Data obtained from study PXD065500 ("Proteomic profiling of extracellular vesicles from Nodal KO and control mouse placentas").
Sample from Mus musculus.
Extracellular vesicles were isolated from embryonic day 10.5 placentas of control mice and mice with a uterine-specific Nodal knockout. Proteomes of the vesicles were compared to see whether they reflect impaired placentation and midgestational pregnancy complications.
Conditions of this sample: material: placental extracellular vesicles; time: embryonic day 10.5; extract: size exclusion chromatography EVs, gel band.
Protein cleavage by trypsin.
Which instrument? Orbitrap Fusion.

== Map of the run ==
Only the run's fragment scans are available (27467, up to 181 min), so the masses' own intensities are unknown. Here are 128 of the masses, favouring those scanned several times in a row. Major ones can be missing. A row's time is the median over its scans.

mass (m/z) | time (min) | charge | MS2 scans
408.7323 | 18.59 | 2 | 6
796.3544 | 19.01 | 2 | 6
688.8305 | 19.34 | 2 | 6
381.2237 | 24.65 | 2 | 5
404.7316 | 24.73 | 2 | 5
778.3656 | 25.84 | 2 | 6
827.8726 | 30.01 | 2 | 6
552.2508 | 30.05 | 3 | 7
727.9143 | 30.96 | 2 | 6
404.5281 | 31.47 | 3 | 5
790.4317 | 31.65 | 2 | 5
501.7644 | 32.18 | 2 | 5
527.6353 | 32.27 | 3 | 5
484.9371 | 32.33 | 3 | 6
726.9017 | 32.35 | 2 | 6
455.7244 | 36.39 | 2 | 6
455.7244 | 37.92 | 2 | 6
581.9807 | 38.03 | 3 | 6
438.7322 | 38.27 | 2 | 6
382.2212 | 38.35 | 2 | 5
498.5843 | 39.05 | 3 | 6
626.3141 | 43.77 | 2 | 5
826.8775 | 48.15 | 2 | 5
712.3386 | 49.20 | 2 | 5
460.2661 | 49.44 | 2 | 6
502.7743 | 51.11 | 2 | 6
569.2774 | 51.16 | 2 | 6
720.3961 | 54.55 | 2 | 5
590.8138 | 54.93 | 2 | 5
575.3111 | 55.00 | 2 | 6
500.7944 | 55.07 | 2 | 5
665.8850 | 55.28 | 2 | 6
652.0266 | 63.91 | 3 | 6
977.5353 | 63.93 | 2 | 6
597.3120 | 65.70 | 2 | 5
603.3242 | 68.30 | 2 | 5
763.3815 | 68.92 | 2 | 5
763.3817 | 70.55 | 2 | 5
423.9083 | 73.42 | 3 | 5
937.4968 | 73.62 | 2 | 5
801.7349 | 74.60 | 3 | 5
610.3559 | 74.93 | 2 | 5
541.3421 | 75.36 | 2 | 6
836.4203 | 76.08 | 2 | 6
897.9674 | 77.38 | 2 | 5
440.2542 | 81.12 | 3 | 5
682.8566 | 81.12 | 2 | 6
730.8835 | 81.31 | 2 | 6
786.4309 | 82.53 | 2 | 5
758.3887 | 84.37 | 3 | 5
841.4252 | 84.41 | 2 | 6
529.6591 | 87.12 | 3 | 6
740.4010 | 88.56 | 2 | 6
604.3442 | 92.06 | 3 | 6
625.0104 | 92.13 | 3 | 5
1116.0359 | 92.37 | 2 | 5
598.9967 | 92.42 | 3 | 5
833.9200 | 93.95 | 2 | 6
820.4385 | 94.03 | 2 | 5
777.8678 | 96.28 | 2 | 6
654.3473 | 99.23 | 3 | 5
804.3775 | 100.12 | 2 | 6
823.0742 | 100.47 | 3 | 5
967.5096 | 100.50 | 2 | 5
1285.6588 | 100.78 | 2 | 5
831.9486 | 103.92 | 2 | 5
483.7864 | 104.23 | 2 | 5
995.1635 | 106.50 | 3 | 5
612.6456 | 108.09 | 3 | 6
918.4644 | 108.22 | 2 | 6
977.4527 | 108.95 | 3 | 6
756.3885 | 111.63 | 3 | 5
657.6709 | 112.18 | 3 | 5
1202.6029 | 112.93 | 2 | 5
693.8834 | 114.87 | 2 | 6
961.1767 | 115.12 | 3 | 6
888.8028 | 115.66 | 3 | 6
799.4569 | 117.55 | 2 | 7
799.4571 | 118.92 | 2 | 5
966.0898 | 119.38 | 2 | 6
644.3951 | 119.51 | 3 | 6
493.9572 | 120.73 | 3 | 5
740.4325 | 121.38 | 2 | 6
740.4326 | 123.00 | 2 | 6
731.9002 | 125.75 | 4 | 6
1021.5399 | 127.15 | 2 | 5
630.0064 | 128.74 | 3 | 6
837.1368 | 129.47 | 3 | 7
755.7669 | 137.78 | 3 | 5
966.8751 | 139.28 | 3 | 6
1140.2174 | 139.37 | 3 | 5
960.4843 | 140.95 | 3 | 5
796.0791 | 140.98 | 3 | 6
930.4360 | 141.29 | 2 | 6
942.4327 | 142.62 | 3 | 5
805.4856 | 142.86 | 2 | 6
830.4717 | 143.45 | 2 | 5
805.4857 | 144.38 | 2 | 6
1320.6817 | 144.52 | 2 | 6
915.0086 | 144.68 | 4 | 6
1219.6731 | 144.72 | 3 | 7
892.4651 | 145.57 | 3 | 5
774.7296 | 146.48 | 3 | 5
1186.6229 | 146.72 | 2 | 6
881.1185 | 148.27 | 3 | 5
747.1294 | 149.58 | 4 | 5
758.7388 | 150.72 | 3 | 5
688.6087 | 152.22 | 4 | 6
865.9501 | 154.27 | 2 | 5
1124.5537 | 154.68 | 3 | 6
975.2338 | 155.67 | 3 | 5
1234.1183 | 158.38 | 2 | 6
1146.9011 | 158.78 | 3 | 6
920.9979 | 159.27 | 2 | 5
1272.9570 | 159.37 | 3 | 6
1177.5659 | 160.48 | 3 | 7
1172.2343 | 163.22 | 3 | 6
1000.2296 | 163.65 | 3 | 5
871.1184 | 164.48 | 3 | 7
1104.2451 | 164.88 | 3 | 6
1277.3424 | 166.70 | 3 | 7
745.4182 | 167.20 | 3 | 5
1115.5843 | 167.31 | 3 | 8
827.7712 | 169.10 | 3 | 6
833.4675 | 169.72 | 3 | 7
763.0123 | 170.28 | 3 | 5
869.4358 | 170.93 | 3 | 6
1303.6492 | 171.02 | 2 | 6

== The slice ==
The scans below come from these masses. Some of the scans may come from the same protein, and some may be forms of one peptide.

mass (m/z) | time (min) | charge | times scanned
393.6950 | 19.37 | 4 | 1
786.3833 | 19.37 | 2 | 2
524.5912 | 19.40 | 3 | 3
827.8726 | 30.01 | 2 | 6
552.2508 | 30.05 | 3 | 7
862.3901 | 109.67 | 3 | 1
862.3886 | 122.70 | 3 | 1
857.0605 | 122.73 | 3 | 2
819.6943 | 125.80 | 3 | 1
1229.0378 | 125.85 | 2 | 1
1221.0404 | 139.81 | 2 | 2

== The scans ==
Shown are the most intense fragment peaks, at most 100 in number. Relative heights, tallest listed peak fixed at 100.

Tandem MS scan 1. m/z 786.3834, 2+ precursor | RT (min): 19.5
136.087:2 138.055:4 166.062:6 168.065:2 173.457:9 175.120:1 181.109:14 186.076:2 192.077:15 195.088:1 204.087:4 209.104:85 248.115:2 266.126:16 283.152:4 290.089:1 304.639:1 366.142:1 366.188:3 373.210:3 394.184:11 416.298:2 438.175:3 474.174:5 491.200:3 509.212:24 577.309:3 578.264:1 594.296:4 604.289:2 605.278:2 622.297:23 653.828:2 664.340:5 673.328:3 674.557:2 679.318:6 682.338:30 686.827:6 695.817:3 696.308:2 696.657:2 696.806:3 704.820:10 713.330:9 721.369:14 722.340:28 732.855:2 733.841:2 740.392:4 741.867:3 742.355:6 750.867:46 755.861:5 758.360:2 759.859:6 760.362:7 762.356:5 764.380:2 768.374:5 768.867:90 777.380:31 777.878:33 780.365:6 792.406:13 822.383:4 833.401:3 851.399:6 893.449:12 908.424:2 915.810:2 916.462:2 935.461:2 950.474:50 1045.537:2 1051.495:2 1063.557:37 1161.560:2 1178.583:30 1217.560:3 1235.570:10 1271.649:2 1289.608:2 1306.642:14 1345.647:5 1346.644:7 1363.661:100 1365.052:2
Labelled peaks: {"y3 +LRK": 416.30, "y4 +C[+58.0055]": 577.31, "y5 +S": 664.34, "y6 +G": 721.37, "y7 +A": 792.41, "y8 +T": 893.45, "y9 +G": 950.47, "y10 +L": 1063.56, "y11 +D": 1178.58, "y12 +Q": 1306.64, "y12 2+": 653.83, "y13 +G": 1363.66, "y13 2+": 682.34, "y14 2+ +H": 750.87, "b2 +AH": 209.10, "b3 +G": 266.13, "b4 +Q": 394.18, "b5 +D": 509.21, "b6 +L": 622.30, "b7 +G": 679.32, "b8 +T": 780.37, "b9 +A": 851.40, "b10 +G": 908.42, "b14 2+": 713.33, "y10-H2O": 1045.54, "y11-NH3": 1161.56, "y12-NH3": 1289.61, "y13-H2O": 1345.65, "y13-NH3": 1346.64, "y13-H2O 2+": 673.33, "y14-H2O 2+": 741.87, "y14-NH3 2+": 742.36, "b3-H2O": 248.12, "b5-H2O": 491.20, "b6-H2O": 604.29, "b8-H2O": 762.36, "b9-H2O": 833.40, "b14-NH3 2+": 704.82, "a2": 181.11, "a4": 366.19, "a6": 594.30, "parent-H2O 2+": 777.38, "parent-NH3 2+": 777.88, "internal-HG": 195.09, "internal-HGQD": 438.18}
Potential peptides:
* AHGQDLGTAGSC[+58.0055]LRK: 0.90
From: Collagen alpha-1(IV) chain (Col4a1, P02463)

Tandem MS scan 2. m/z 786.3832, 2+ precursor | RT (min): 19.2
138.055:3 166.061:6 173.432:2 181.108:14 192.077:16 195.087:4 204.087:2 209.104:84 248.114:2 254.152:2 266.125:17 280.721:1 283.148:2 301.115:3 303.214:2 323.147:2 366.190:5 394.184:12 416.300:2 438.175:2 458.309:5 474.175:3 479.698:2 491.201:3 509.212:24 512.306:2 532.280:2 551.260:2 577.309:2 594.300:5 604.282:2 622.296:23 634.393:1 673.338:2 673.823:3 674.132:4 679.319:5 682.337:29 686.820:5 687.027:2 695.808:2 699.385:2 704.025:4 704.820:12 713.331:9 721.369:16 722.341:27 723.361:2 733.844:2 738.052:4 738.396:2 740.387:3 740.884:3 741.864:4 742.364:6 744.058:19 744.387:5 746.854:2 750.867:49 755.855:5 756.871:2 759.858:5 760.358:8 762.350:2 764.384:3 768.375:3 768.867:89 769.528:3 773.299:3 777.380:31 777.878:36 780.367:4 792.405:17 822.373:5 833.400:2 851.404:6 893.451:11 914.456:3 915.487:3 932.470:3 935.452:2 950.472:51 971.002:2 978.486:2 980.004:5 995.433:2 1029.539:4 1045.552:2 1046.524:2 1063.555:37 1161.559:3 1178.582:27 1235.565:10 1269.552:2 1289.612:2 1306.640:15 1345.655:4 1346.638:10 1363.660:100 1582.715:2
The same precursor as scan 1 and at about the same time. The peaks in common include scan 1's y8, y9, y10, y11, y12, y13, y13 2+ and y14 2+.
Labelled peaks: {"y2 +RK": 303.21, "y3 +L": 416.30, "y4 +C[+58.0055]": 577.31, "y6 +GS": 721.37, "y7 +A": 792.41, "y8 +T": 893.45, "y9 +G": 950.47, "y10 +L": 1063.56, "y10 2+": 532.28, "y11 +D": 1178.58, "y12 +Q": 1306.64, "y13 +G": 1363.66, "y13 2+": 682.34, "y14 2+ +H": 750.87, "b2 +AH": 209.10, "b3 +G": 266.13, "b4 +Q": 394.18, "b5 +D": 509.21, "b6 +L": 622.30, "b7 +G": 679.32, "b8 +T": 780.37, "b9 +A": 851.40, "b13": 1269.55, "b14 2+ +R": 713.33, "y9-H2O": 932.47, "y10-H2O": 1045.55, "y10-NH3": 1046.52, "y11-NH3": 1161.56, "y12-NH3": 1289.61, "y13-H2O": 1345.66, "y13-NH3": 1346.64, "y13-H2O 2+": 673.34, "y13-NH3 2+": 673.82, "y14-H2O 2+": 741.86, "b3-H2O": 248.11, "b5-H2O": 491.20, "b6-H2O": 604.28, "b8-H2O": 762.35, "b9-H2O": 833.40, "b14-NH3 2+": 704.82, "a2": 181.11, "a4": 366.19, "a6": 594.30, "parent-H2O 2+": 777.38, "parent-NH3 2+": 777.88, "internal-HG": 195.09, "internal-GQD": 301.12, "internal-HGQ": 323.15, "internal-HGQD": 438.18, "y14-H2O 2+ 13C": 742.36}
Potential peptides:
* AHGQDLGTAGSC[+58.0055]LRK: 0.90
From: Collagen alpha-1(IV) chain (Col4a1, P02463)

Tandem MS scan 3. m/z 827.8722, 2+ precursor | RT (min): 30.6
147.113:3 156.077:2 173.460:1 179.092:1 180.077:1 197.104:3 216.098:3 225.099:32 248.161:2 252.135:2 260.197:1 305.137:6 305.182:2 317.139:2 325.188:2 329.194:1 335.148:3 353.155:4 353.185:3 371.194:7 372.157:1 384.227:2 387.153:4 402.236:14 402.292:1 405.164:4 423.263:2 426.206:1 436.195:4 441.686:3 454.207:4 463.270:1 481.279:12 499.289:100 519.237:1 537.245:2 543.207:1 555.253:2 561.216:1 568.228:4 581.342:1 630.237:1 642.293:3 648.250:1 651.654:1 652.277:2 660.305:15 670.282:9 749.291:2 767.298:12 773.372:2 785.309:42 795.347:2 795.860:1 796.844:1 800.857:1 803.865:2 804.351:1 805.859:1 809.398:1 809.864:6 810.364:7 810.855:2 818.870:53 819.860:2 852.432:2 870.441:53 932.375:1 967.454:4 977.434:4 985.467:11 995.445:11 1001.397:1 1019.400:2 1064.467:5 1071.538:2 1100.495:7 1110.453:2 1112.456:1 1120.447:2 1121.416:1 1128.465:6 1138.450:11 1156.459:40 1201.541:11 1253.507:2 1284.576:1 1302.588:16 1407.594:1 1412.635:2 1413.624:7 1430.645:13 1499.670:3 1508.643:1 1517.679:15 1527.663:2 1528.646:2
Labelled peaks: {"y1 +K": 147.11, "y2 +T": 248.16, "y3 +G": 305.18, "y4 +P": 402.24, "y5 +P": 499.29, "y6 +C[+58.0055]": 660.31, "y8 +PL": 870.44, "y9 +D": 985.47, "y10 +D": 1100.50, "y11 +T": 1201.54, "y12 +T": 1302.59, "y13 +Q": 1430.65, "y14 +S": 1517.68, "b2 +HS": 225.10, "b3 +Q": 353.16, "b4 +T": 454.21, "b5 +T": 555.25, "b6 +D": 670.28, "b7 +D": 785.31, "b8 2+ +P": 441.69, "b9 +L": 995.45, "b10 +C[+58.0055]": 1156.46, "b11 +P": 1253.51, "b13 +PG": 1407.59, "b14 +T": 1508.64, "y4-H2O": 384.23, "y5-H2O": 481.28, "y6-H2O": 642.29, "y8-H2O": 852.43, "y9-H2O": 967.45, "y12-H2O": 1284.58, "y13-H2O": 1412.64, "y13-NH3": 1413.62, "y14-H2O": 1499.67, "b3-H2O": 335.15, "b4-H2O": 436.20, "b5-H2O": 537.25, "b6-H2O": 652.28, "b7-H2O": 767.30, "b9-H2O": 977.43, "b10-H2O": 1138.45, "a2": 197.10, "a4": 426.21, "a10": 1128.47, "parent-H2O 2+": 818.87, "internal-SQ": 216.10, "internal-PPG": 252.14, "internal-PPGT": 353.19, "internal-PLC[+58.0055]": 372.16}
Potential peptides:
* HSQTTDDPLC[+58.0055]PPGTK: 0.90
From: Collagen alpha-1(IV) chain (Col4a1, P02463)

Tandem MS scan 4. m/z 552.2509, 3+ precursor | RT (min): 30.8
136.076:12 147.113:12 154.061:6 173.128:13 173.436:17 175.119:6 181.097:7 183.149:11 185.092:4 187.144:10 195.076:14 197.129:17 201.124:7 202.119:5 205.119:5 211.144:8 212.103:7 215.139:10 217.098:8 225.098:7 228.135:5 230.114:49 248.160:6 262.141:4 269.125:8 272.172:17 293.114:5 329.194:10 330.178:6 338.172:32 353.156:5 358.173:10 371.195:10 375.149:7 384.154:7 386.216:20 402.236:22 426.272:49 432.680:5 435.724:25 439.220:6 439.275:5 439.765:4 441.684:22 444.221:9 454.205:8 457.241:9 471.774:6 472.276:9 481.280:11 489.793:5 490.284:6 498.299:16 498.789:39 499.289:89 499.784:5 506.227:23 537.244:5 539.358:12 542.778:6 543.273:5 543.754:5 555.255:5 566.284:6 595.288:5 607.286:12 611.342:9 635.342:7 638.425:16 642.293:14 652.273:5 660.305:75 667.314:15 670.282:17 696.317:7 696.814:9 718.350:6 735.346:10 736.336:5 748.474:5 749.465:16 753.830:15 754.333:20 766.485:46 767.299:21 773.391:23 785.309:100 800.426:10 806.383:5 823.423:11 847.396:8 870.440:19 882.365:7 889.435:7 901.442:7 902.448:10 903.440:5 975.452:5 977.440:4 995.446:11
Same neutral mass as scan 3, in a different charge state and at about the same time. Recurring here: that scan's b8 2+, b9, y1, y2, y4, y5, y6 and y8.
Labelled peaks: {"y1 +K": 147.11, "y2 +T": 248.16, "y4 +PG": 402.24, "y5 +P": 499.29, "y6 +C[+58.0055]": 660.31, "y7 +L": 773.39, "y8 +P": 870.44, "y8 2+": 435.72, "b2 +HS": 225.10, "b3 +Q": 353.16, "b4 +T": 454.21, "b5 +T": 555.26, "b6 +D": 670.28, "b7 +D": 785.31, "b8 +P": 882.37, "b8 2+": 441.68, "b9 +L": 995.45, "y5-H2O": 481.28, "y6-H2O": 642.29, "b5-H2O": 537.24, "b5-H2O 2+": 269.13, "b6-H2O": 652.27, "b7-H2O": 767.30, "b7-H2O 2+": 384.15, "b8-H2O 2+": 432.68, "b9-H2O": 977.44}
Potential peptides:
* HSQTTDDPLC[+58.0055]PPGTK: 0.90
From: Collagen alpha-1(IV) chain (Col4a1, P02463)

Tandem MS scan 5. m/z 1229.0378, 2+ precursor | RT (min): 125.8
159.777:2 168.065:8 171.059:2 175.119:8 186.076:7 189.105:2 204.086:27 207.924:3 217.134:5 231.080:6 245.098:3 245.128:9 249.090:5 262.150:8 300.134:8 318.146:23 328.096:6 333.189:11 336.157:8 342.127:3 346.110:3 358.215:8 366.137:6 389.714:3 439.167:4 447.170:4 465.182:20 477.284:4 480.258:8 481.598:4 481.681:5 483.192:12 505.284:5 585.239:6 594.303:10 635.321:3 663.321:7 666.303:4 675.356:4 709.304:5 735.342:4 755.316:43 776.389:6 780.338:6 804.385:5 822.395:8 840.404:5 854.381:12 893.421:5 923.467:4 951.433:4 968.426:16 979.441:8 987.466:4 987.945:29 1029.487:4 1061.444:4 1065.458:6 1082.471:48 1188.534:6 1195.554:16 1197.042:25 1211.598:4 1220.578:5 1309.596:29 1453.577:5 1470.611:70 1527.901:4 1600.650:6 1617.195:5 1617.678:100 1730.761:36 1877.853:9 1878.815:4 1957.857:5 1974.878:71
Labelled peaks: {"y1 +R": 175.12, "y2 +S": 262.15, "y3 +A": 333.19, "y4 +F": 480.26, "y5 +N": 594.30, "y6 +C[+58.0055]": 755.32, "y7 +V": 854.38, "y8 +N": 968.43, "y9 +N": 1082.47, "y10 +I": 1195.55, "y11 +N": 1309.60, "y12 +C[+58.0055]": 1470.61, "y13 +F": 1617.68, "y14 +L": 1730.76, "y15 +F": 1877.85, "y16 +P": 1974.88, "y16 2+": 987.95, "b3 +FST": 336.16, "b4 +M[+15.9949]": 483.19, "b7 +PFL": 840.40, "b8 +F": 987.47, "y2-NH3": 245.13, "y12-NH3": 1453.58, "y13-NH3": 1600.65, "y16-NH3": 1957.86, "y16-NH3 2+": 979.44, "b3-H2O": 318.15, "b4-H2O": 465.18, "b6-CH4SO": 663.32, "b6-H2O": 709.30, "b7-CH4SO": 776.39, "b7-H2O": 822.40, "b8-CH4SO": 923.47, "parent-CH4SO 2+": 1197.04, "internal-TM[+15.9949]-H2O": 231.08, "internal-M[+15.9949]P": 245.10, "internal-TM[+15.9949]": 249.09, "internal-PFL": 358.22, "internal-PFLF": 505.28, "internal-PFLFC[+58.0055]": 666.30, "internal-PFLFC[+58.0055]N": 780.34}
Potential peptides:
* FSTM[+15.9949]PFLFC[+58.0055]NINNVC[+58.0055]NFASR: 0.90
From: Collagen alpha-1(IV) chain (Col4a1, P02463)

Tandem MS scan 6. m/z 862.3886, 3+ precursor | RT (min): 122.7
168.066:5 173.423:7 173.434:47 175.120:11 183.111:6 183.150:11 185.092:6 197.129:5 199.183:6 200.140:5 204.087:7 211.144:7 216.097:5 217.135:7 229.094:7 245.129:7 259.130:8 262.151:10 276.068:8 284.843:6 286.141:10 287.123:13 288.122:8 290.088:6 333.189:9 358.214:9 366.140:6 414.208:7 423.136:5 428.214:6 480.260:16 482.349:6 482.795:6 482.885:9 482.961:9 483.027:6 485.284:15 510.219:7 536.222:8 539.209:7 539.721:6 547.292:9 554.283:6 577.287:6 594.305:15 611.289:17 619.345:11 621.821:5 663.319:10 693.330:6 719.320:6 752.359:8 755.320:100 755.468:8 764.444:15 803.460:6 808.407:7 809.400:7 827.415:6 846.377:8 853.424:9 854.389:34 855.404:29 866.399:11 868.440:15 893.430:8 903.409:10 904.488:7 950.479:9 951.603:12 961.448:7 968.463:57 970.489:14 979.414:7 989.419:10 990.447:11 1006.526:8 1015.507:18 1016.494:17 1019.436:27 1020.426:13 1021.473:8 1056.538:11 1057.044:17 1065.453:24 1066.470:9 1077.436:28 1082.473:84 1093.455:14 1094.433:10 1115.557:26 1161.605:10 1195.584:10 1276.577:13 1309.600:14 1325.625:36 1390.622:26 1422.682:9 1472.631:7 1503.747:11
Against scan 5, this peptide measures about 128.08 Da heavier. Shared peaks include that scan's y2, y3, y4, y5, y6, y7, y9 and y11. Shifted by that mass: scan 5's b4 to 611.29 (b5 here), b8 to 1115.56 (b9 here).
Labelled peaks: {"y1 +R": 175.12, "y2 +S": 262.15, "y3 +A": 333.19, "y4 +F": 480.26, "y5 +N": 594.31, "y6 +C[+58.0055]": 755.32, "y7 +V": 854.39, "y9 +NN": 1082.47, "y10 +I": 1195.58, "y11 +N": 1309.60, "b5": 611.29, "b7 +PF": 855.40, "b7 2+": 428.21, "b9 +LF": 1115.56, "b10 +C[+58.0055]": 1276.58, "b11 +N": 1390.62, "b12 2+ +I": 752.36, "b14 2+ +NN": 866.40, "y2-NH3": 245.13, "y5-NH3": 577.29, "y9-NH3": 1065.45, "b5-CH4SO": 547.29, "b8-CH4SO": 904.49, "b8-H2O": 950.48, "a7": 827.42, "internal-NN": 229.09, "internal-C[+58.0055]N": 276.07, "internal-PFL": 358.21, "internal-FC[+58.0055]N": 423.14, "internal-LFC[+58.0055]N": 536.22, "y9-NH3 13C": 1066.47}
Potential peptides:
* KFSTM[+15.9949]PFLFC[+58.0055]NINNVC[+58.0055]NFASR: 0.90
From: Collagen alpha-1(IV) chain (Col4a1, P02463)

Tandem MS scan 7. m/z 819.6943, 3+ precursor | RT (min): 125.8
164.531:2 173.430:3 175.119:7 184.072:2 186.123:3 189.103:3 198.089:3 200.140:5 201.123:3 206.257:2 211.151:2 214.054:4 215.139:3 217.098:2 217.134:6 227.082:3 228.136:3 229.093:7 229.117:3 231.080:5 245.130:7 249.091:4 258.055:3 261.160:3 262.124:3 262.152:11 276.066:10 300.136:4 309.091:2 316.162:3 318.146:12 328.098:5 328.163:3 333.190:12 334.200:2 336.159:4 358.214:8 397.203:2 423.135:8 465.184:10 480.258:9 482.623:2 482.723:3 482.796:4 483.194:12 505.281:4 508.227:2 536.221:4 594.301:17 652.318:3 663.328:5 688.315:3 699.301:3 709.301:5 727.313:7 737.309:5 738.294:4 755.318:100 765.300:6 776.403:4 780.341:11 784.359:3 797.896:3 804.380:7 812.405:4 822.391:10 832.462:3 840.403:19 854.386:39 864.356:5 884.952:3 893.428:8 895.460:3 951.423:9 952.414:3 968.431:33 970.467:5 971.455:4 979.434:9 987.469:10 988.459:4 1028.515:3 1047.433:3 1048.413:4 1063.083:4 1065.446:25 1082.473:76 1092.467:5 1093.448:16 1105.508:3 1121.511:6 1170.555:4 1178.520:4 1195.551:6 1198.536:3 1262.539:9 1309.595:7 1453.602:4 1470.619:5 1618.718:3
The same neutral mass as scan 5, at another charge and at about the same time. Shared peaks include that scan's y5, y6, y7, y8, y9, y10, y11 and y12.
Labelled peaks: {"y1 +R": 175.12, "y2 +S": 262.15, "y3 +A": 333.19, "y4 +F": 480.26, "y5 +N": 594.30, "y6 +C[+58.0055]": 755.32, "y7 +V": 854.39, "y8 +N": 968.43, "y9 +N": 1082.47, "y10 +I": 1195.55, "y11 +N": 1309.60, "y12 +C[+58.0055]": 1470.62, "b3 +FST": 336.16, "b4 +M[+15.9949]": 483.19, "b6 +PF": 727.31, "b7 +L": 840.40, "b8 +F": 987.47, "b10 +C[+58.0055]N": 1262.54, "y3-NH3": 316.16, "y6-H2O": 737.31, "y6-NH3": 738.29, "y9-NH3": 1065.45, "y10-NH3": 1178.52, "y12-NH3": 1453.60, "y16-NH3 2+": 979.43, "b2-H2O": 217.10, "b3-H2O": 318.15, "b4-H2O": 465.18, "b6-H2O": 709.30, "b7-CH4SO": 776.40, "b7-H2O": 822.39, "b10-CH4SO": 1198.54, "a7": 812.41, "internal-NI-CO": 200.14, "internal-PF-CO": 217.13, "internal-NI": 228.14, "internal-NN": 229.09, "internal-TM[+15.9949]-H2O": 231.08, "internal-PF": 245.13, "internal-TM[+15.9949]": 249.09, "internal-FL": 261.16, "internal-NF": 262.12, "internal-C[+58.0055]N": 276.07, "internal-FC[+58.0055]": 309.09, "internal-NNV": 328.16, "internal-PFL": 358.21, "internal-FC[+58.0055]N": 423.14, "internal-PFLF": 505.28, "internal-LFC[+58.0055]N": 536.22, "internal-PFLFC[+58.0055]N": 780.34, "b8 13C": 988.46}
Potential peptides:
* FSTM[+15.9949]PFLFC[+58.0055]NINNVC[+58.0055]NFASR: 0.90
From: Collagen alpha-1(IV) chain (Col4a1, P02463)

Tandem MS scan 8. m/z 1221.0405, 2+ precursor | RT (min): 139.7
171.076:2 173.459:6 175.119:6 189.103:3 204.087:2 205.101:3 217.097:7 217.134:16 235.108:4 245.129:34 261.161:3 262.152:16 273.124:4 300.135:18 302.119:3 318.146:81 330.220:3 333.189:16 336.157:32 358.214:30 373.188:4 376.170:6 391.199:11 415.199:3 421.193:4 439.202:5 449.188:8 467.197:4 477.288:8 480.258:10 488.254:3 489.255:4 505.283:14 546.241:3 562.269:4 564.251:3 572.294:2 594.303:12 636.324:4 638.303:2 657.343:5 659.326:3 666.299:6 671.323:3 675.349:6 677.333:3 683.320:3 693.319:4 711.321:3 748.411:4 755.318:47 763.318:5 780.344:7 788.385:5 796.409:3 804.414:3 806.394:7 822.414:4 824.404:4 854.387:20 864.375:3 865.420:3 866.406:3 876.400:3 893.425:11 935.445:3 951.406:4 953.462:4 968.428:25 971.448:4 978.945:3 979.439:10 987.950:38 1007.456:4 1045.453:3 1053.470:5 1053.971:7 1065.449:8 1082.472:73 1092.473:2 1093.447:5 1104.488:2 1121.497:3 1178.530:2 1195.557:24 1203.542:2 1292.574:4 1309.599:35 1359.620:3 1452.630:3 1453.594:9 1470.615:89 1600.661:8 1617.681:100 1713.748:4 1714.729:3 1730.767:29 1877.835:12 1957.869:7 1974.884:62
Against scan 5, this peptide measures about 15.99 Da lighter. The peaks in common include that scan's y10, y11, y12, y13, y14, y15, y16 and y16 2+. Shifted by that mass: that scan's b4 to 467.20, b7 to 824.40.
Labelled peaks: {"y1 +R": 175.12, "y2 +S": 262.15, "y3 +A": 333.19, "y4 +F": 480.26, "y5 +N": 594.30, "y6 +C[+58.0055]": 755.32, "y7 +V": 854.39, "y8 +N": 968.43, "y9 +N": 1082.47, "y10 +I": 1195.56, "y11 +N": 1309.60, "y12 +C[+58.0055]": 1470.62, "y13 +F": 1617.68, "y14 +L": 1730.77, "y15 +F": 1877.84, "y16 +P": 1974.88, "y16 2+": 987.95, "y17 2+ +M": 1053.47, "b2 +FS": 235.11, "b3 +T": 336.16, "b4 +M": 467.20, "b5 +P": 564.25, "b6 +F": 711.32, "b7 +L": 824.40, "b11": 1359.62, "y8-NH3": 951.41, "y9-NH3": 1065.45, "y10-NH3": 1178.53, "y11-NH3": 1292.57, "y12-NH3": 1453.59, "y13-NH3": 1600.66, "y14-NH3": 1713.75, "y16-NH3": 1957.87, "y16-H2O 2+": 978.95, "y16-NH3 2+": 979.44, "b2-H2O": 217.10, "b3-H2O": 318.15, "b4-H2O": 449.19, "b5-H2O": 546.24, "b7-H2O": 806.39, "b8-H2O": 953.46, "a4": 439.20, "a6": 683.32, "a7": 796.41, "internal-PF-CO": 217.13, "internal-PF": 245.13, "internal-FL": 261.16, "internal-PFL": 358.21, "internal-MPF": 376.17, "internal-MPFL": 489.26, "internal-PFLF": 505.28, "internal-PFLFC[+58.0055]": 666.30, "internal-PFLFC[+58.0055]N": 780.34, "y17 2+ 13C": 1053.97, "y14-NH3 13C": 1714.73}
Potential peptides:
* FSTMPFLFC[+58.0055]NINNVC[+58.0055]NFASR: 0.90
From: Collagen alpha-1(IV) chain (Col4a1, P02463)

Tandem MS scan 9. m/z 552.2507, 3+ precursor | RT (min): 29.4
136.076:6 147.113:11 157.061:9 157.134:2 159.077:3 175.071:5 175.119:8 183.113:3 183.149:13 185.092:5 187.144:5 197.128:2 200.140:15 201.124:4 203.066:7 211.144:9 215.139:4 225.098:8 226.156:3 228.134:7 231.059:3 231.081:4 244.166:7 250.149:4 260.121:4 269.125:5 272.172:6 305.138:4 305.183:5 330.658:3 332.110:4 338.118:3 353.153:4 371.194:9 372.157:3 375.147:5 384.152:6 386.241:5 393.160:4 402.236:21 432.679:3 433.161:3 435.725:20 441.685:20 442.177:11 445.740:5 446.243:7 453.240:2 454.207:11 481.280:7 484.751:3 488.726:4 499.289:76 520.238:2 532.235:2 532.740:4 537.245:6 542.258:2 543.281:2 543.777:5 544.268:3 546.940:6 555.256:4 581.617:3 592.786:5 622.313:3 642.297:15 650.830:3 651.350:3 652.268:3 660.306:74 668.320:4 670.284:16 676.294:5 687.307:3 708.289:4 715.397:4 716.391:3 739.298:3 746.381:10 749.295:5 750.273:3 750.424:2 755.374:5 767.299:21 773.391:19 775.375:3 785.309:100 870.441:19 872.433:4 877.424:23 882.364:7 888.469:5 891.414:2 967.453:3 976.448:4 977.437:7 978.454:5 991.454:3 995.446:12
The same neutral mass as scan 3, in a different charge state. Shared peaks include that scan's b8 2+, b9, y1, y3, y4, y5, y6 and y8.
Labelled peaks: {"y1 +K": 147.11, "y3 +GT": 305.18, "y4 +P": 402.24, "y5 +P": 499.29, "y5 2+": 250.15, "y6 +C[+58.0055]": 660.31, "y6 2+": 330.66, "y7 +L": 773.39, "y8 +P": 870.44, "y8 2+": 435.73, "b2 +HS": 225.10, "b4 +QT": 454.21, "b5 +T": 555.26, "b6 +D": 670.28, "b7 +D": 785.31, "b7 2+": 393.16, "b8 +P": 882.36, "b8 2+": 441.69, "b9 +L": 995.45, "y5-H2O": 481.28, "y6-H2O": 642.30, "y7-H2O": 755.37, "y9-H2O": 967.45, "b5-H2O": 537.25, "b5-H2O 2+": 269.13, "b6-H2O": 652.27, "b7-H2O": 767.30, "b7-H2O 2+": 384.15, "b8-H2O 2+": 432.68, "b9-H2O": 977.44, "internal-GT": 159.08, "internal-PL-CO": 183.15, "internal-DD-CO": 203.07, "internal-PL": 211.14, "internal-DD": 231.06, "internal-TDD": 332.11, "internal-PLC[+58.0055]": 372.16, "internal-TTDD": 433.16, "b9-H2O 13C": 978.45}
Potential peptides:
* HSQTTDDPLC[+58.0055]PPGTK: 0.90
From: Collagen alpha-1(IV) chain (Col4a1, P02463)

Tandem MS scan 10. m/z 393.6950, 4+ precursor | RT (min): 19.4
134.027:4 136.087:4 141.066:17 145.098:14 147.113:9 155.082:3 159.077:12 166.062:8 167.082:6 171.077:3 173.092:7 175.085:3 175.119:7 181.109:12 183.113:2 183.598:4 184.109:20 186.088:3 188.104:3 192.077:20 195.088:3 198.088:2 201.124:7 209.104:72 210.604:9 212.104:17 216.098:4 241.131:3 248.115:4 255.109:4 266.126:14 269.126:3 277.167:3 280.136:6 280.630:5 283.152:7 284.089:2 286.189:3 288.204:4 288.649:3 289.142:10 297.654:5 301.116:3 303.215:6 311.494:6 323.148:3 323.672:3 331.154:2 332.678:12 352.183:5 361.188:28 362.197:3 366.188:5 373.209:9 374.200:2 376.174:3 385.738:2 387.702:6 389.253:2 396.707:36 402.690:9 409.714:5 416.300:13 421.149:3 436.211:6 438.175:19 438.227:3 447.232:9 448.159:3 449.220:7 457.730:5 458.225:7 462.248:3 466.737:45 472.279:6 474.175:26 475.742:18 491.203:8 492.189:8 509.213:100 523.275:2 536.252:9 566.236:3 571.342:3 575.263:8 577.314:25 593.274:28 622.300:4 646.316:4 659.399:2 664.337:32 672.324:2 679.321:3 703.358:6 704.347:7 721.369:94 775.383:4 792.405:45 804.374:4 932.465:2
Same neutral mass as scan 2, at another charge and at about the same time. Shared peaks include that scan's b5, b6, b7, y2, y3, y4, y6 and y7.
Labelled peaks: {"y1 +K": 147.11, "y2 +R": 303.22, "y3 +L": 416.30, "y4 +C[+58.0055]": 577.31, "y5 2+ +S": 332.68, "y6 +G": 721.37, "y6 2+": 361.19, "y6 3+": 241.13, "y7 +A": 792.41, "y7 2+": 396.71, "y8 2+ +T": 447.23, "y9 2+ +G": 475.74, "b2 +AH": 209.10, "b3 +G": 266.13, "b5 +QD": 509.21, "b5 2+": 255.11, "b6 +L": 622.30, "b7 +G": 679.32, "y2-NH3": 286.19, "y5-H2O 2+": 323.67, "y6-H2O": 703.36, "y6-NH3": 704.35, "y6-H2O 2+": 352.18, "y7-NH3": 775.38, "y7-H2O 2+": 387.70, "y8-H2O 2+": 438.23, "y9-H2O": 932.47, "y9-H2O 2+": 466.74, "y10-H2O 2+": 523.28, "b3-H2O": 248.12, "b4-H2O": 376.17, "b5-H2O": 491.20, "b5-NH3": 492.19, "b7-H2O 2+": 331.15, "a2": 181.11, "internal-GT-H2O": 141.07, "internal-TA-CO": 145.10, "internal-TA-H2O": 155.08, "internal-GT": 159.08, "internal-TA": 173.09, "internal-GQ": 186.09, "internal-HG": 195.09, "internal-AGS-H2O": 198.09, "internal-AGS": 216.10, "internal-GQD": 301.12, "internal-HGQ": 323.15, "internal-HGQD": 438.18}
Potential peptides:
* AHGQDLGTAGSC[+58.0055]LRK: 0.90
From: Collagen alpha-1(IV) chain (Col4a1, P02463)

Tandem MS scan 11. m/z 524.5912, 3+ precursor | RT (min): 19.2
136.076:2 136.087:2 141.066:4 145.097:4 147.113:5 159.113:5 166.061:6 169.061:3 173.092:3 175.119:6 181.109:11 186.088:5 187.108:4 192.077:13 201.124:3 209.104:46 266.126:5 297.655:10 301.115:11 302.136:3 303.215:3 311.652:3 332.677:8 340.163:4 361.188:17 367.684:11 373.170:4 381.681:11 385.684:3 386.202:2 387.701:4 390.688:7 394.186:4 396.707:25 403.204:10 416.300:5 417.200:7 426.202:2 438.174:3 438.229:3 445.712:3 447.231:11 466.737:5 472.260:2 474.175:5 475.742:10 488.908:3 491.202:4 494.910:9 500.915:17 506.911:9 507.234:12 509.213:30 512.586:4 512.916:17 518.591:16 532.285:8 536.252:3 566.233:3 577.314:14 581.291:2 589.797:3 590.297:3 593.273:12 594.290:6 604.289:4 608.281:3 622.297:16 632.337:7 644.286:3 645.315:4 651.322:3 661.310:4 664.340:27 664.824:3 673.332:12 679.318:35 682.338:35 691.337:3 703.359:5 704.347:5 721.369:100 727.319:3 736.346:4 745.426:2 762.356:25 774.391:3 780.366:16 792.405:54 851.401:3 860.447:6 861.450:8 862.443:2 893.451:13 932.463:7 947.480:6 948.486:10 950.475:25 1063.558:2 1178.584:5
Same neutral mass as scan 2, in a different charge state and at about the same time. The peaks in common include that scan's y6, y7, y8, y9, y10, y10 2+, y11 and y13 2+.
Labelled peaks: {"y1 +K": 147.11, "y2 +R": 303.22, "y3 +L": 416.30, "y4 +C[+58.0055]": 577.31, "y5 2+ +S": 332.68, "y6 +G": 721.37, "y6 2+": 361.19, "y7 +A": 792.41, "y7 2+": 396.71, "y8 +T": 893.45, "y8 2+": 447.23, "y9 +G": 950.48, "y9 2+": 475.74, "y10 +L": 1063.56, "y10 2+": 532.29, "y11 +D": 1178.58, "y11 2+": 589.80, "y13 2+ +GQ": 682.34, "y14 3+ +H": 500.92, "b2 +AH": 209.10, "b3 +G": 266.13, "b4 +Q": 394.19, "b5 +D": 509.21, "b6 +L": 622.30, "b6 2+": 311.65, "b7 +G": 679.32, "b7 2+": 340.16, "b8 +T": 780.37, "b8 2+": 390.69, "b9 +A": 851.40, "b9 2+": 426.20, "y6-H2O": 703.36, "y6-NH3": 704.35, "y7-H2O": 774.39, "y7-H2O 2+": 387.70, "y8-H2O 2+": 438.23, "y9-H2O": 932.46, "y9-H2O 2+": 466.74, "y12-NH3 2+": 645.32, "y13-H2O 2+": 673.33, "b5-H2O": 491.20, "b6-H2O": 604.29, "b7-H2O": 661.31, "b8-H2O": 762.36, "b8-H2O 2+": 381.68, "b9-H2O 2+": 417.20, "b10-H2O 2+": 445.71, "a2": 181.11, "a7": 651.32, "parent-H2O 3+": 518.59, "internal-TA-CO": 145.10, "internal-TA": 173.09, "internal-GQ": 186.09, "internal-GQD": 301.12, "internal-HGQD": 438.17, "y11 2+ 13C": 590.30}
Potential peptides:
* AHGQDLGTAGSC[+58.0055]LRK: 0.90
From: Collagen alpha-1(IV) chain (Col4a1, P02463)
Likely interfering peptide: VSDLTQAANK (2+, m/z 523.78): b2 187.11, b3 302.14, y6 632.34, y7 745.43, y8 860.45, y9 947.48

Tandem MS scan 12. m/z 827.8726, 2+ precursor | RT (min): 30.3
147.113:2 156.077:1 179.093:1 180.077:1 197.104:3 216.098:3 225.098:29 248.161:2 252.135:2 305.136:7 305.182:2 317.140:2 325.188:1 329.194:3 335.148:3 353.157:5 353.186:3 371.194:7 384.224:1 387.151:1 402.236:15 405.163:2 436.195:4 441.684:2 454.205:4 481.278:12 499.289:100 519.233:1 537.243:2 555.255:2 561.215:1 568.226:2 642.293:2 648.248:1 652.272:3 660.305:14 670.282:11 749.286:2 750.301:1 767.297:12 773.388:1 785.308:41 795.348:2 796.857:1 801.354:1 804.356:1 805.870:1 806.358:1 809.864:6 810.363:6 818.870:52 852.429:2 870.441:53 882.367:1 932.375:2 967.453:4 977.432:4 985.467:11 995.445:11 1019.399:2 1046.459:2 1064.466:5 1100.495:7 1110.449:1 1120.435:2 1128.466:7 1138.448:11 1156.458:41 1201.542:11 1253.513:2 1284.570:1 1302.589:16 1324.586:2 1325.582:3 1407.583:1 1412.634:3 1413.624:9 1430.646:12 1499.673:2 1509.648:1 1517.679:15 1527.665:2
The same neutral mass as scan 4, in a different charge state and at about the same time. Recurring here: that scan's b9, y1, y2, y4, y5, y6, y7 and y8.
Labelled peaks: {"y1 +K": 147.11, "y2 +T": 248.16, "y3 +G": 305.18, "y4 +P": 402.24, "y5 +P": 499.29, "y6 +C[+58.0055]": 660.31, "y7 +L": 773.39, "y8 +P": 870.44, "y9 +D": 985.47, "y10 +D": 1100.50, "y11 +T": 1201.54, "y12 +T": 1302.59, "y13 +Q": 1430.65, "y14 +S": 1517.68, "b2 +HS": 225.10, "b3 +Q": 353.16, "b4 +T": 454.21, "b5 +T": 555.26, "b6 +D": 670.28, "b7 +D": 785.31, "b8 +P": 882.37, "b8 2+": 441.68, "b9 +L": 995.45, "b10 +C[+58.0055]": 1156.46, "b11 +P": 1253.51, "b13 +PG": 1407.58, "y4-H2O": 384.22, "y5-H2O": 481.28, "y6-H2O": 642.29, "y8-H2O": 852.43, "y9-H2O": 967.45, "y12-H2O": 1284.57, "y13-H2O": 1412.63, "y13-NH3": 1413.62, "y14-H2O": 1499.67, "b3-H2O": 335.15, "b4-H2O": 436.20, "b5-H2O": 537.24, "b6-H2O": 652.27, "b7-H2O": 767.30, "b9-H2O": 977.43, "b10-H2O": 1138.45, "a2": 197.10, "a10": 1128.47, "parent-H2O 2+": 818.87, "internal-SQ": 216.10, "internal-PPG": 252.14, "internal-PPGT": 353.19}
Potential peptides:
* HSQTTDDPLC[+58.0055]PPGTK: 0.90
From: Collagen alpha-1(IV) chain (Col4a1, P02463)

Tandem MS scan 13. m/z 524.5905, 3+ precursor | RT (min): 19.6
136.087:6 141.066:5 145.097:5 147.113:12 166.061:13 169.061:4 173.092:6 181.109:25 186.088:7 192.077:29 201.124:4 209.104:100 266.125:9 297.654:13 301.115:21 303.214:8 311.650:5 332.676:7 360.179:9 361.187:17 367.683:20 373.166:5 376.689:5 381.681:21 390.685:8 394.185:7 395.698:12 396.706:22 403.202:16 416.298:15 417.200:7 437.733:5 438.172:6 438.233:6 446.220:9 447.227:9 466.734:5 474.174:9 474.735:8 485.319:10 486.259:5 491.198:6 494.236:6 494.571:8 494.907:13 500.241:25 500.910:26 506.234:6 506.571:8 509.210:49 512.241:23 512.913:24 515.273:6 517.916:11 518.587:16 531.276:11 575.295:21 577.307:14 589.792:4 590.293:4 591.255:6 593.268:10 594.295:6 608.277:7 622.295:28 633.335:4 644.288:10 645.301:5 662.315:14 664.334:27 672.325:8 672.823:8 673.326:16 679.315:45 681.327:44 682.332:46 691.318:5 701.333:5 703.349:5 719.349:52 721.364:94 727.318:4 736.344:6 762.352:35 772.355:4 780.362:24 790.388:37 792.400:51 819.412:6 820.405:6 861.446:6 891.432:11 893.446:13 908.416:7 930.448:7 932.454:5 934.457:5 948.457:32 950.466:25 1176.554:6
Same neutral mass as scan 10, in a different charge state and at about the same time. Recurring here: scan 10's y3, y4, y5 2+, y6, y6 2+, y7, y7 2+ and y8 2+.
Labelled peaks: {"y1 +K": 147.11, "y2 +R": 303.21, "y3 +L": 416.30, "y4 +C[+58.0055]": 577.31, "y5 2+ +S": 332.68, "y6 +G": 721.36, "y6 2+": 361.19, "y7 +A": 792.40, "y7 2+": 396.71, "y8 +T": 893.45, "y8 2+": 447.23, "y9 +G": 950.47, "y11 2+ +DL": 589.79, "y13 2+ +GQ": 682.33, "y14 3+ +H": 500.91, "b2 +AH": 209.10, "b3 +G": 266.13, "b4 +Q": 394.19, "b5 +D": 509.21, "b6 +L": 622.30, "b6 2+": 311.65, "b7 +G": 679.32, "b8 +T": 780.36, "b8 2+": 390.69, "b10 +AG": 908.42, "y6-H2O": 703.35, "y9-H2O": 932.45, "y9-H2O 2+": 466.73, "y13-H2O 2+": 673.33, "b5-H2O": 491.20, "b8-H2O": 762.35, "b8-H2O 2+": 381.68, "b9-H2O 2+": 417.20, "a2": 181.11, "a6": 594.30, "parent-H2O 3+": 518.59, "internal-TA-CO": 145.10, "internal-TA": 173.09, "internal-GQ": 186.09, "internal-GQD": 301.12, "internal-HGQD": 438.17, "y11 2+ 13C": 590.29}
Potential peptides:
* AHGQDLGTAGSC[+58.0055]LRK: 0.90
From: Collagen alpha-1(IV) chain (Col4a1, P02463)

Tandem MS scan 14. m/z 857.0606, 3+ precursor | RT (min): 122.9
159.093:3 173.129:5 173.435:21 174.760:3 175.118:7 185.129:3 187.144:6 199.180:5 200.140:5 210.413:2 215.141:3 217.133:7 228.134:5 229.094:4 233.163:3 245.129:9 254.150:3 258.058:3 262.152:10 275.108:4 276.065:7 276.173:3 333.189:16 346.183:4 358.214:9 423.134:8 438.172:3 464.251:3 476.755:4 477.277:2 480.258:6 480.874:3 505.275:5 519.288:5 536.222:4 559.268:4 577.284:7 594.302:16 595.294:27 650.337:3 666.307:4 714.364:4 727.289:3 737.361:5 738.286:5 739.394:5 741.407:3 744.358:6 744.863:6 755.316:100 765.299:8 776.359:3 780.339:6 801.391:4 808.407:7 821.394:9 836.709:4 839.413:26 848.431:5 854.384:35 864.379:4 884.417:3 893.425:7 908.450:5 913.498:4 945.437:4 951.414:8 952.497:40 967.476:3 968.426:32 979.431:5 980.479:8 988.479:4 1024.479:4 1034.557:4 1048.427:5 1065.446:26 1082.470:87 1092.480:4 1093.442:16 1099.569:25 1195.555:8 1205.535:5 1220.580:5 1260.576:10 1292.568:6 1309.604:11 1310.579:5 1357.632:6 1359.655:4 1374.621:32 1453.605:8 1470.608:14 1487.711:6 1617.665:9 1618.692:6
Compared with scan 6, this peptide measures about 15.98 Da lighter. Recurring here: that scan's y2, y3, y4, y5, y6, y7, y9 and y11. Moved by the same mass: that scan's b5 to 595.29, b7 to 839.41, b9 to 1099.57, b10 to 1260.58, b11 to 1374.62.
Labelled peaks: {"y1 +R": 175.12, "y2 +S": 262.15, "y3 +A": 333.19, "y4 +F": 480.26, "y5 +N": 594.30, "y6 +C[+58.0055]": 755.32, "y7 +V": 854.38, "y8 +N": 968.43, "y9 +N": 1082.47, "y10 +I": 1195.56, "y11 +N": 1309.60, "y12 +C[+58.0055]": 1470.61, "y13 +F": 1617.67, "b2 +KF": 276.17, "b4 +ST": 464.25, "b5 +M": 595.29, "b7 +PF": 839.41, "b8 +L": 952.50, "b8 2+": 476.76, "b9 +F": 1099.57, "b10 +C[+58.0055]": 1260.58, "b11 +N": 1374.62, "b12 +I": 1487.71, "b12 2+": 744.36, "b13 2+ +N": 801.39, "y2-NH3": 245.13, "y6-NH3": 738.29, "y8-NH3": 951.41, "y9-NH3": 1065.45, "y11-NH3": 1292.57, "y12-NH3": 1453.61, "y12-NH3 2+": 727.29, "b3-NH3": 346.18, "b5-H2O": 577.28, "b7-H2O": 821.39, "b16-H2O 2+": 979.43, "internal-NI-CO": 200.14, "internal-NI": 228.13, "internal-NN": 229.09, "internal-C[+58.0055]N": 276.07, "internal-PFL": 358.21, "internal-FC[+58.0055]N": 423.13, "internal-PFLF": 505.28, "internal-LFC[+58.0055]N": 536.22, "internal-PFLFC[+58.0055]": 666.31, "internal-PFLFC[+58.0055]N": 780.34, "b12 2+ 13C": 744.86, "y13 13C": 1618.69}
Potential peptides:
* KFSTMPFLFC[+58.0055]NINNVC[+58.0055]NFASR: 0.90
From: Collagen alpha-1(IV) chain (Col4a1, P02463)

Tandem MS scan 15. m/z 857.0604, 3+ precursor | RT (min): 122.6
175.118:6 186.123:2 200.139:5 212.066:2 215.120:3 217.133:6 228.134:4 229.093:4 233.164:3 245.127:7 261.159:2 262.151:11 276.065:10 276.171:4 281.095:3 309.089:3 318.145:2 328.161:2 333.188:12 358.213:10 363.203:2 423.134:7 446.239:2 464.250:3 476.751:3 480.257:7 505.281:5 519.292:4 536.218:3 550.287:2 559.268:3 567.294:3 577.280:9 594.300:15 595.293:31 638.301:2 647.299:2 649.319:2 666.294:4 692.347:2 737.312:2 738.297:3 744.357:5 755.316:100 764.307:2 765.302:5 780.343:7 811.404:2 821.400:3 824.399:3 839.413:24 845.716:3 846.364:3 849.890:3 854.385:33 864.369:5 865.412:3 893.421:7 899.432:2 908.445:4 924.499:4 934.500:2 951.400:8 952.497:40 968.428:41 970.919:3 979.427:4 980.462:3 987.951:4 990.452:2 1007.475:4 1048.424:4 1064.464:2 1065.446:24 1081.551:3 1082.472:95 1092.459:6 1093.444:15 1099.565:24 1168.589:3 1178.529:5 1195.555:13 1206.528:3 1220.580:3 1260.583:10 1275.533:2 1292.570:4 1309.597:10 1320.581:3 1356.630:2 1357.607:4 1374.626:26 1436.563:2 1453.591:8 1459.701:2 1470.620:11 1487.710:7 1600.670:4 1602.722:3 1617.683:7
Same precursor as scan 14 and at about the same time. The peaks in common include that scan's y6, y7, y8, y9, y10, y11, y12 and y13.
Labelled peaks: {"y1 +R": 175.12, "y2 +S": 262.15, "y3 +A": 333.19, "y4 +F": 480.26, "y5 +N": 594.30, "y6 +C[+58.0055]": 755.32, "y7 +V": 854.39, "y8 +N": 968.43, "y9 +N": 1082.47, "y10 +I": 1195.56, "y11 +N": 1309.60, "y12 +C[+58.0055]": 1470.62, "y13 +F": 1617.68, "y16 2+ +PFL": 987.95, "b2 +KF": 276.17, "b3 +S": 363.20, "b4 +T": 464.25, "b5 +M": 595.29, "b6 +P": 692.35, "b7 +F": 839.41, "b8 +L": 952.50, "b8 2+": 476.75, "b9 +F": 1099.57, "b9 2+": 550.29, "b10 +C[+58.0055]": 1260.58, "b11 +N": 1374.63, "b12 +I": 1487.71, "b12 2+": 744.36, "y2-NH3": 245.13, "y8-NH3": 951.40, "y9-H2O": 1064.46, "y9-NH3": 1065.45, "y10-NH3": 1178.53, "y11-NH3": 1292.57, "y12-NH3": 1453.59, "b4-H2O": 446.24, "b5-H2O": 577.28, "b7-H2O": 821.40, "b9-H2O": 1081.55, "b11-NH3": 1357.61, "b14-NH3 2+": 849.89, "a5": 567.29, "a8": 924.50, "a12": 1459.70, "internal-NI-CO": 200.14, "internal-NI": 228.13, "internal-NN": 229.09, "internal-FL-CO": 233.16, "internal-FL": 261.16, "internal-C[+58.0055]N": 276.07, "internal-FC[+58.0055]-CO": 281.10, "internal-FC[+58.0055]": 309.09, "internal-NNV": 328.16, "internal-PFL": 358.21, "internal-FC[+58.0055]N": 423.13, "internal-PFLF": 505.28, "internal-LFC[+58.0055]N": 536.22, "internal-PFLFC[+58.0055]": 666.29, "internal-PFLFC[+58.0055]N": 780.34}
Potential peptides:
* KFSTMPFLFC[+58.0055]NINNVC[+58.0055]NFASR: 0.90
From: Collagen alpha-1(IV) chain (Col4a1, P02463)

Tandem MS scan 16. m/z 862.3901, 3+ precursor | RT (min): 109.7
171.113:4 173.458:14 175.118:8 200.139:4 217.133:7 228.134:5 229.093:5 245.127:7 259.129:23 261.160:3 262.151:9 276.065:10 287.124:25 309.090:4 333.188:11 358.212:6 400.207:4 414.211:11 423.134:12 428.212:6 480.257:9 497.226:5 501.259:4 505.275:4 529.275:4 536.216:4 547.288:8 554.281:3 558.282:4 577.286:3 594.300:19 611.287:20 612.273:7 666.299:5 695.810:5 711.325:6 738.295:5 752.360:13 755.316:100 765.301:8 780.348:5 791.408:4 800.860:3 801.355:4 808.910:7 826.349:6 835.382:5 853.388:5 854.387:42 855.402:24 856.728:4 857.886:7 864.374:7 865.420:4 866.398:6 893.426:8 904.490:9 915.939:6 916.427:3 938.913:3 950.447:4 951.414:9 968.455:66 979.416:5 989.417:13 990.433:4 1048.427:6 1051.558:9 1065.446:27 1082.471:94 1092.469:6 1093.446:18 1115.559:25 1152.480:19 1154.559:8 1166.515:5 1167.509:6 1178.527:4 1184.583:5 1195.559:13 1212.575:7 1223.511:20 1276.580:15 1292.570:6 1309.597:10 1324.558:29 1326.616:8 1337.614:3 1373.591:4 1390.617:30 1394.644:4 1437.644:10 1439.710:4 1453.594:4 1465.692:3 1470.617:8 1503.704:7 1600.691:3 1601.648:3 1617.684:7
Same precursor as scan 6, but 13 min earlier. Shared peaks include that scan's y3, y4, y5, y6, y7, y9, y10 and y11.
Labelled peaks: {"y1 +R": 175.12, "y2 +S": 262.15, "y3 +A": 333.19, "y4 +F": 480.26, "y5 +N": 594.30, "y6 +C[+58.0055]": 755.32, "y7 +V": 854.39, "y9 +NN": 1082.47, "y10 +I": 1195.56, "y11 +N": 1309.60, "y12 +C[+58.0055]": 1470.62, "b5": 611.29, "b7 +PF": 855.40, "b7 2+": 428.21, "b9 +LF": 1115.56, "b9 2+": 558.28, "b10 +C[+58.0055]": 1276.58, "b11 +N": 1390.62, "b11 2+": 695.81, "b12 +I": 1503.70, "b12 2+": 752.36, "b14 2+ +NN": 866.40, "b15 2+ +V": 915.94, "y2-NH3": 245.13, "y6-NH3": 738.30, "y8-NH3": 951.41, "y9-NH3": 1065.45, "y10-NH3": 1178.53, "y11-NH3": 1292.57, "y12-NH3": 1453.59, "y16-NH3 2+": 979.42, "b5-CH4SO": 547.29, "b7-CH4SO": 791.41, "b8-CH4SO": 904.49, "b9-CH4SO": 1051.56, "b10-CH4SO": 1212.58, "b11-CH4SO": 1326.62, "b11-NH3": 1373.59, "b12-CH4SO": 1439.71, "b13-NH3": 1600.69, "b13-NH3 2+": 800.86, "b14-NH3 2+": 857.89, "parent-NH3 3+": 856.73, "internal-NI-CO": 200.14, "internal-NI": 228.13, "internal-NN": 229.09, "internal-FL": 261.16, "internal-C[+58.0055]N": 276.07, "internal-FC[+58.0055]": 309.09, "internal-PFL": 358.21, "internal-FC[+58.0055]N": 423.13, "internal-PFLF": 505.28, "internal-LFC[+58.0055]N": 536.22, "internal-PFLFC[+58.0055]": 666.30, "internal-PFLFC[+58.0055]N": 780.35, "b13-NH3 2+ 13C": 801.36, "b15 2+ 13C": 916.43}
Potential peptides:
* KFSTM[+15.9949]PFLFC[+58.0055]NINNVC[+58.0055]NFASR: 0.90
From: Collagen alpha-1(IV) chain (Col4a1, P02463)

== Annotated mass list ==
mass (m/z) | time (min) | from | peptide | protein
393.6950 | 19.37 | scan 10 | AHGQDLGTAGSC[+58.0055]LRK | Col4a1
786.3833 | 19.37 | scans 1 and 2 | AHGQDLGTAGSC[+58.0055]LRK | Col4a1
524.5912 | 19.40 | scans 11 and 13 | AHGQDLGTAGSC[+58.0055]LRK | Col4a1
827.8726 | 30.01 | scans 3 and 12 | HSQTTDDPLC[+58.0055]PPGTK | Col4a1
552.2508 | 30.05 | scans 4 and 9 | HSQTTDDPLC[+58.0055]PPGTK | Col4a1
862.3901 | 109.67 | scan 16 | KFSTM[+15.9949]PFLFC[+58.0055]NINNVC[+58.0055]NFASR | Col4a1
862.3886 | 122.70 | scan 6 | KFSTM[+15.9949]PFLFC[+58.0055]NINNVC[+58.0055]NFASR | Col4a1
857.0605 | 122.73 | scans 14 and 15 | KFSTMPFLFC[+58.0055]NINNVC[+58.0055]NFASR | Col4a1
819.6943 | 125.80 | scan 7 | FSTM[+15.9949]PFLFC[+58.0055]NINNVC[+58.0055]NFASR | Col4a1
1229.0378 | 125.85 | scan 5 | FSTM[+15.9949]PFLFC[+58.0055]NINNVC[+58.0055]NFASR | Col4a1
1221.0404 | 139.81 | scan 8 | FSTMPFLFC[+58.0055]NINNVC[+58.0055]NFASR | Col4a1

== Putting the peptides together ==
- Scans 1, 2, 3, 4, 5, 6, 7, 8, 9, 10, 11, 12, 13, 14, 15 and 16: 4 peptides of Collagen alpha-1(IV) chain (Col4a1, P02463). These scans cover residues 1451-1465 and 1482-1516 of its 1669 residues.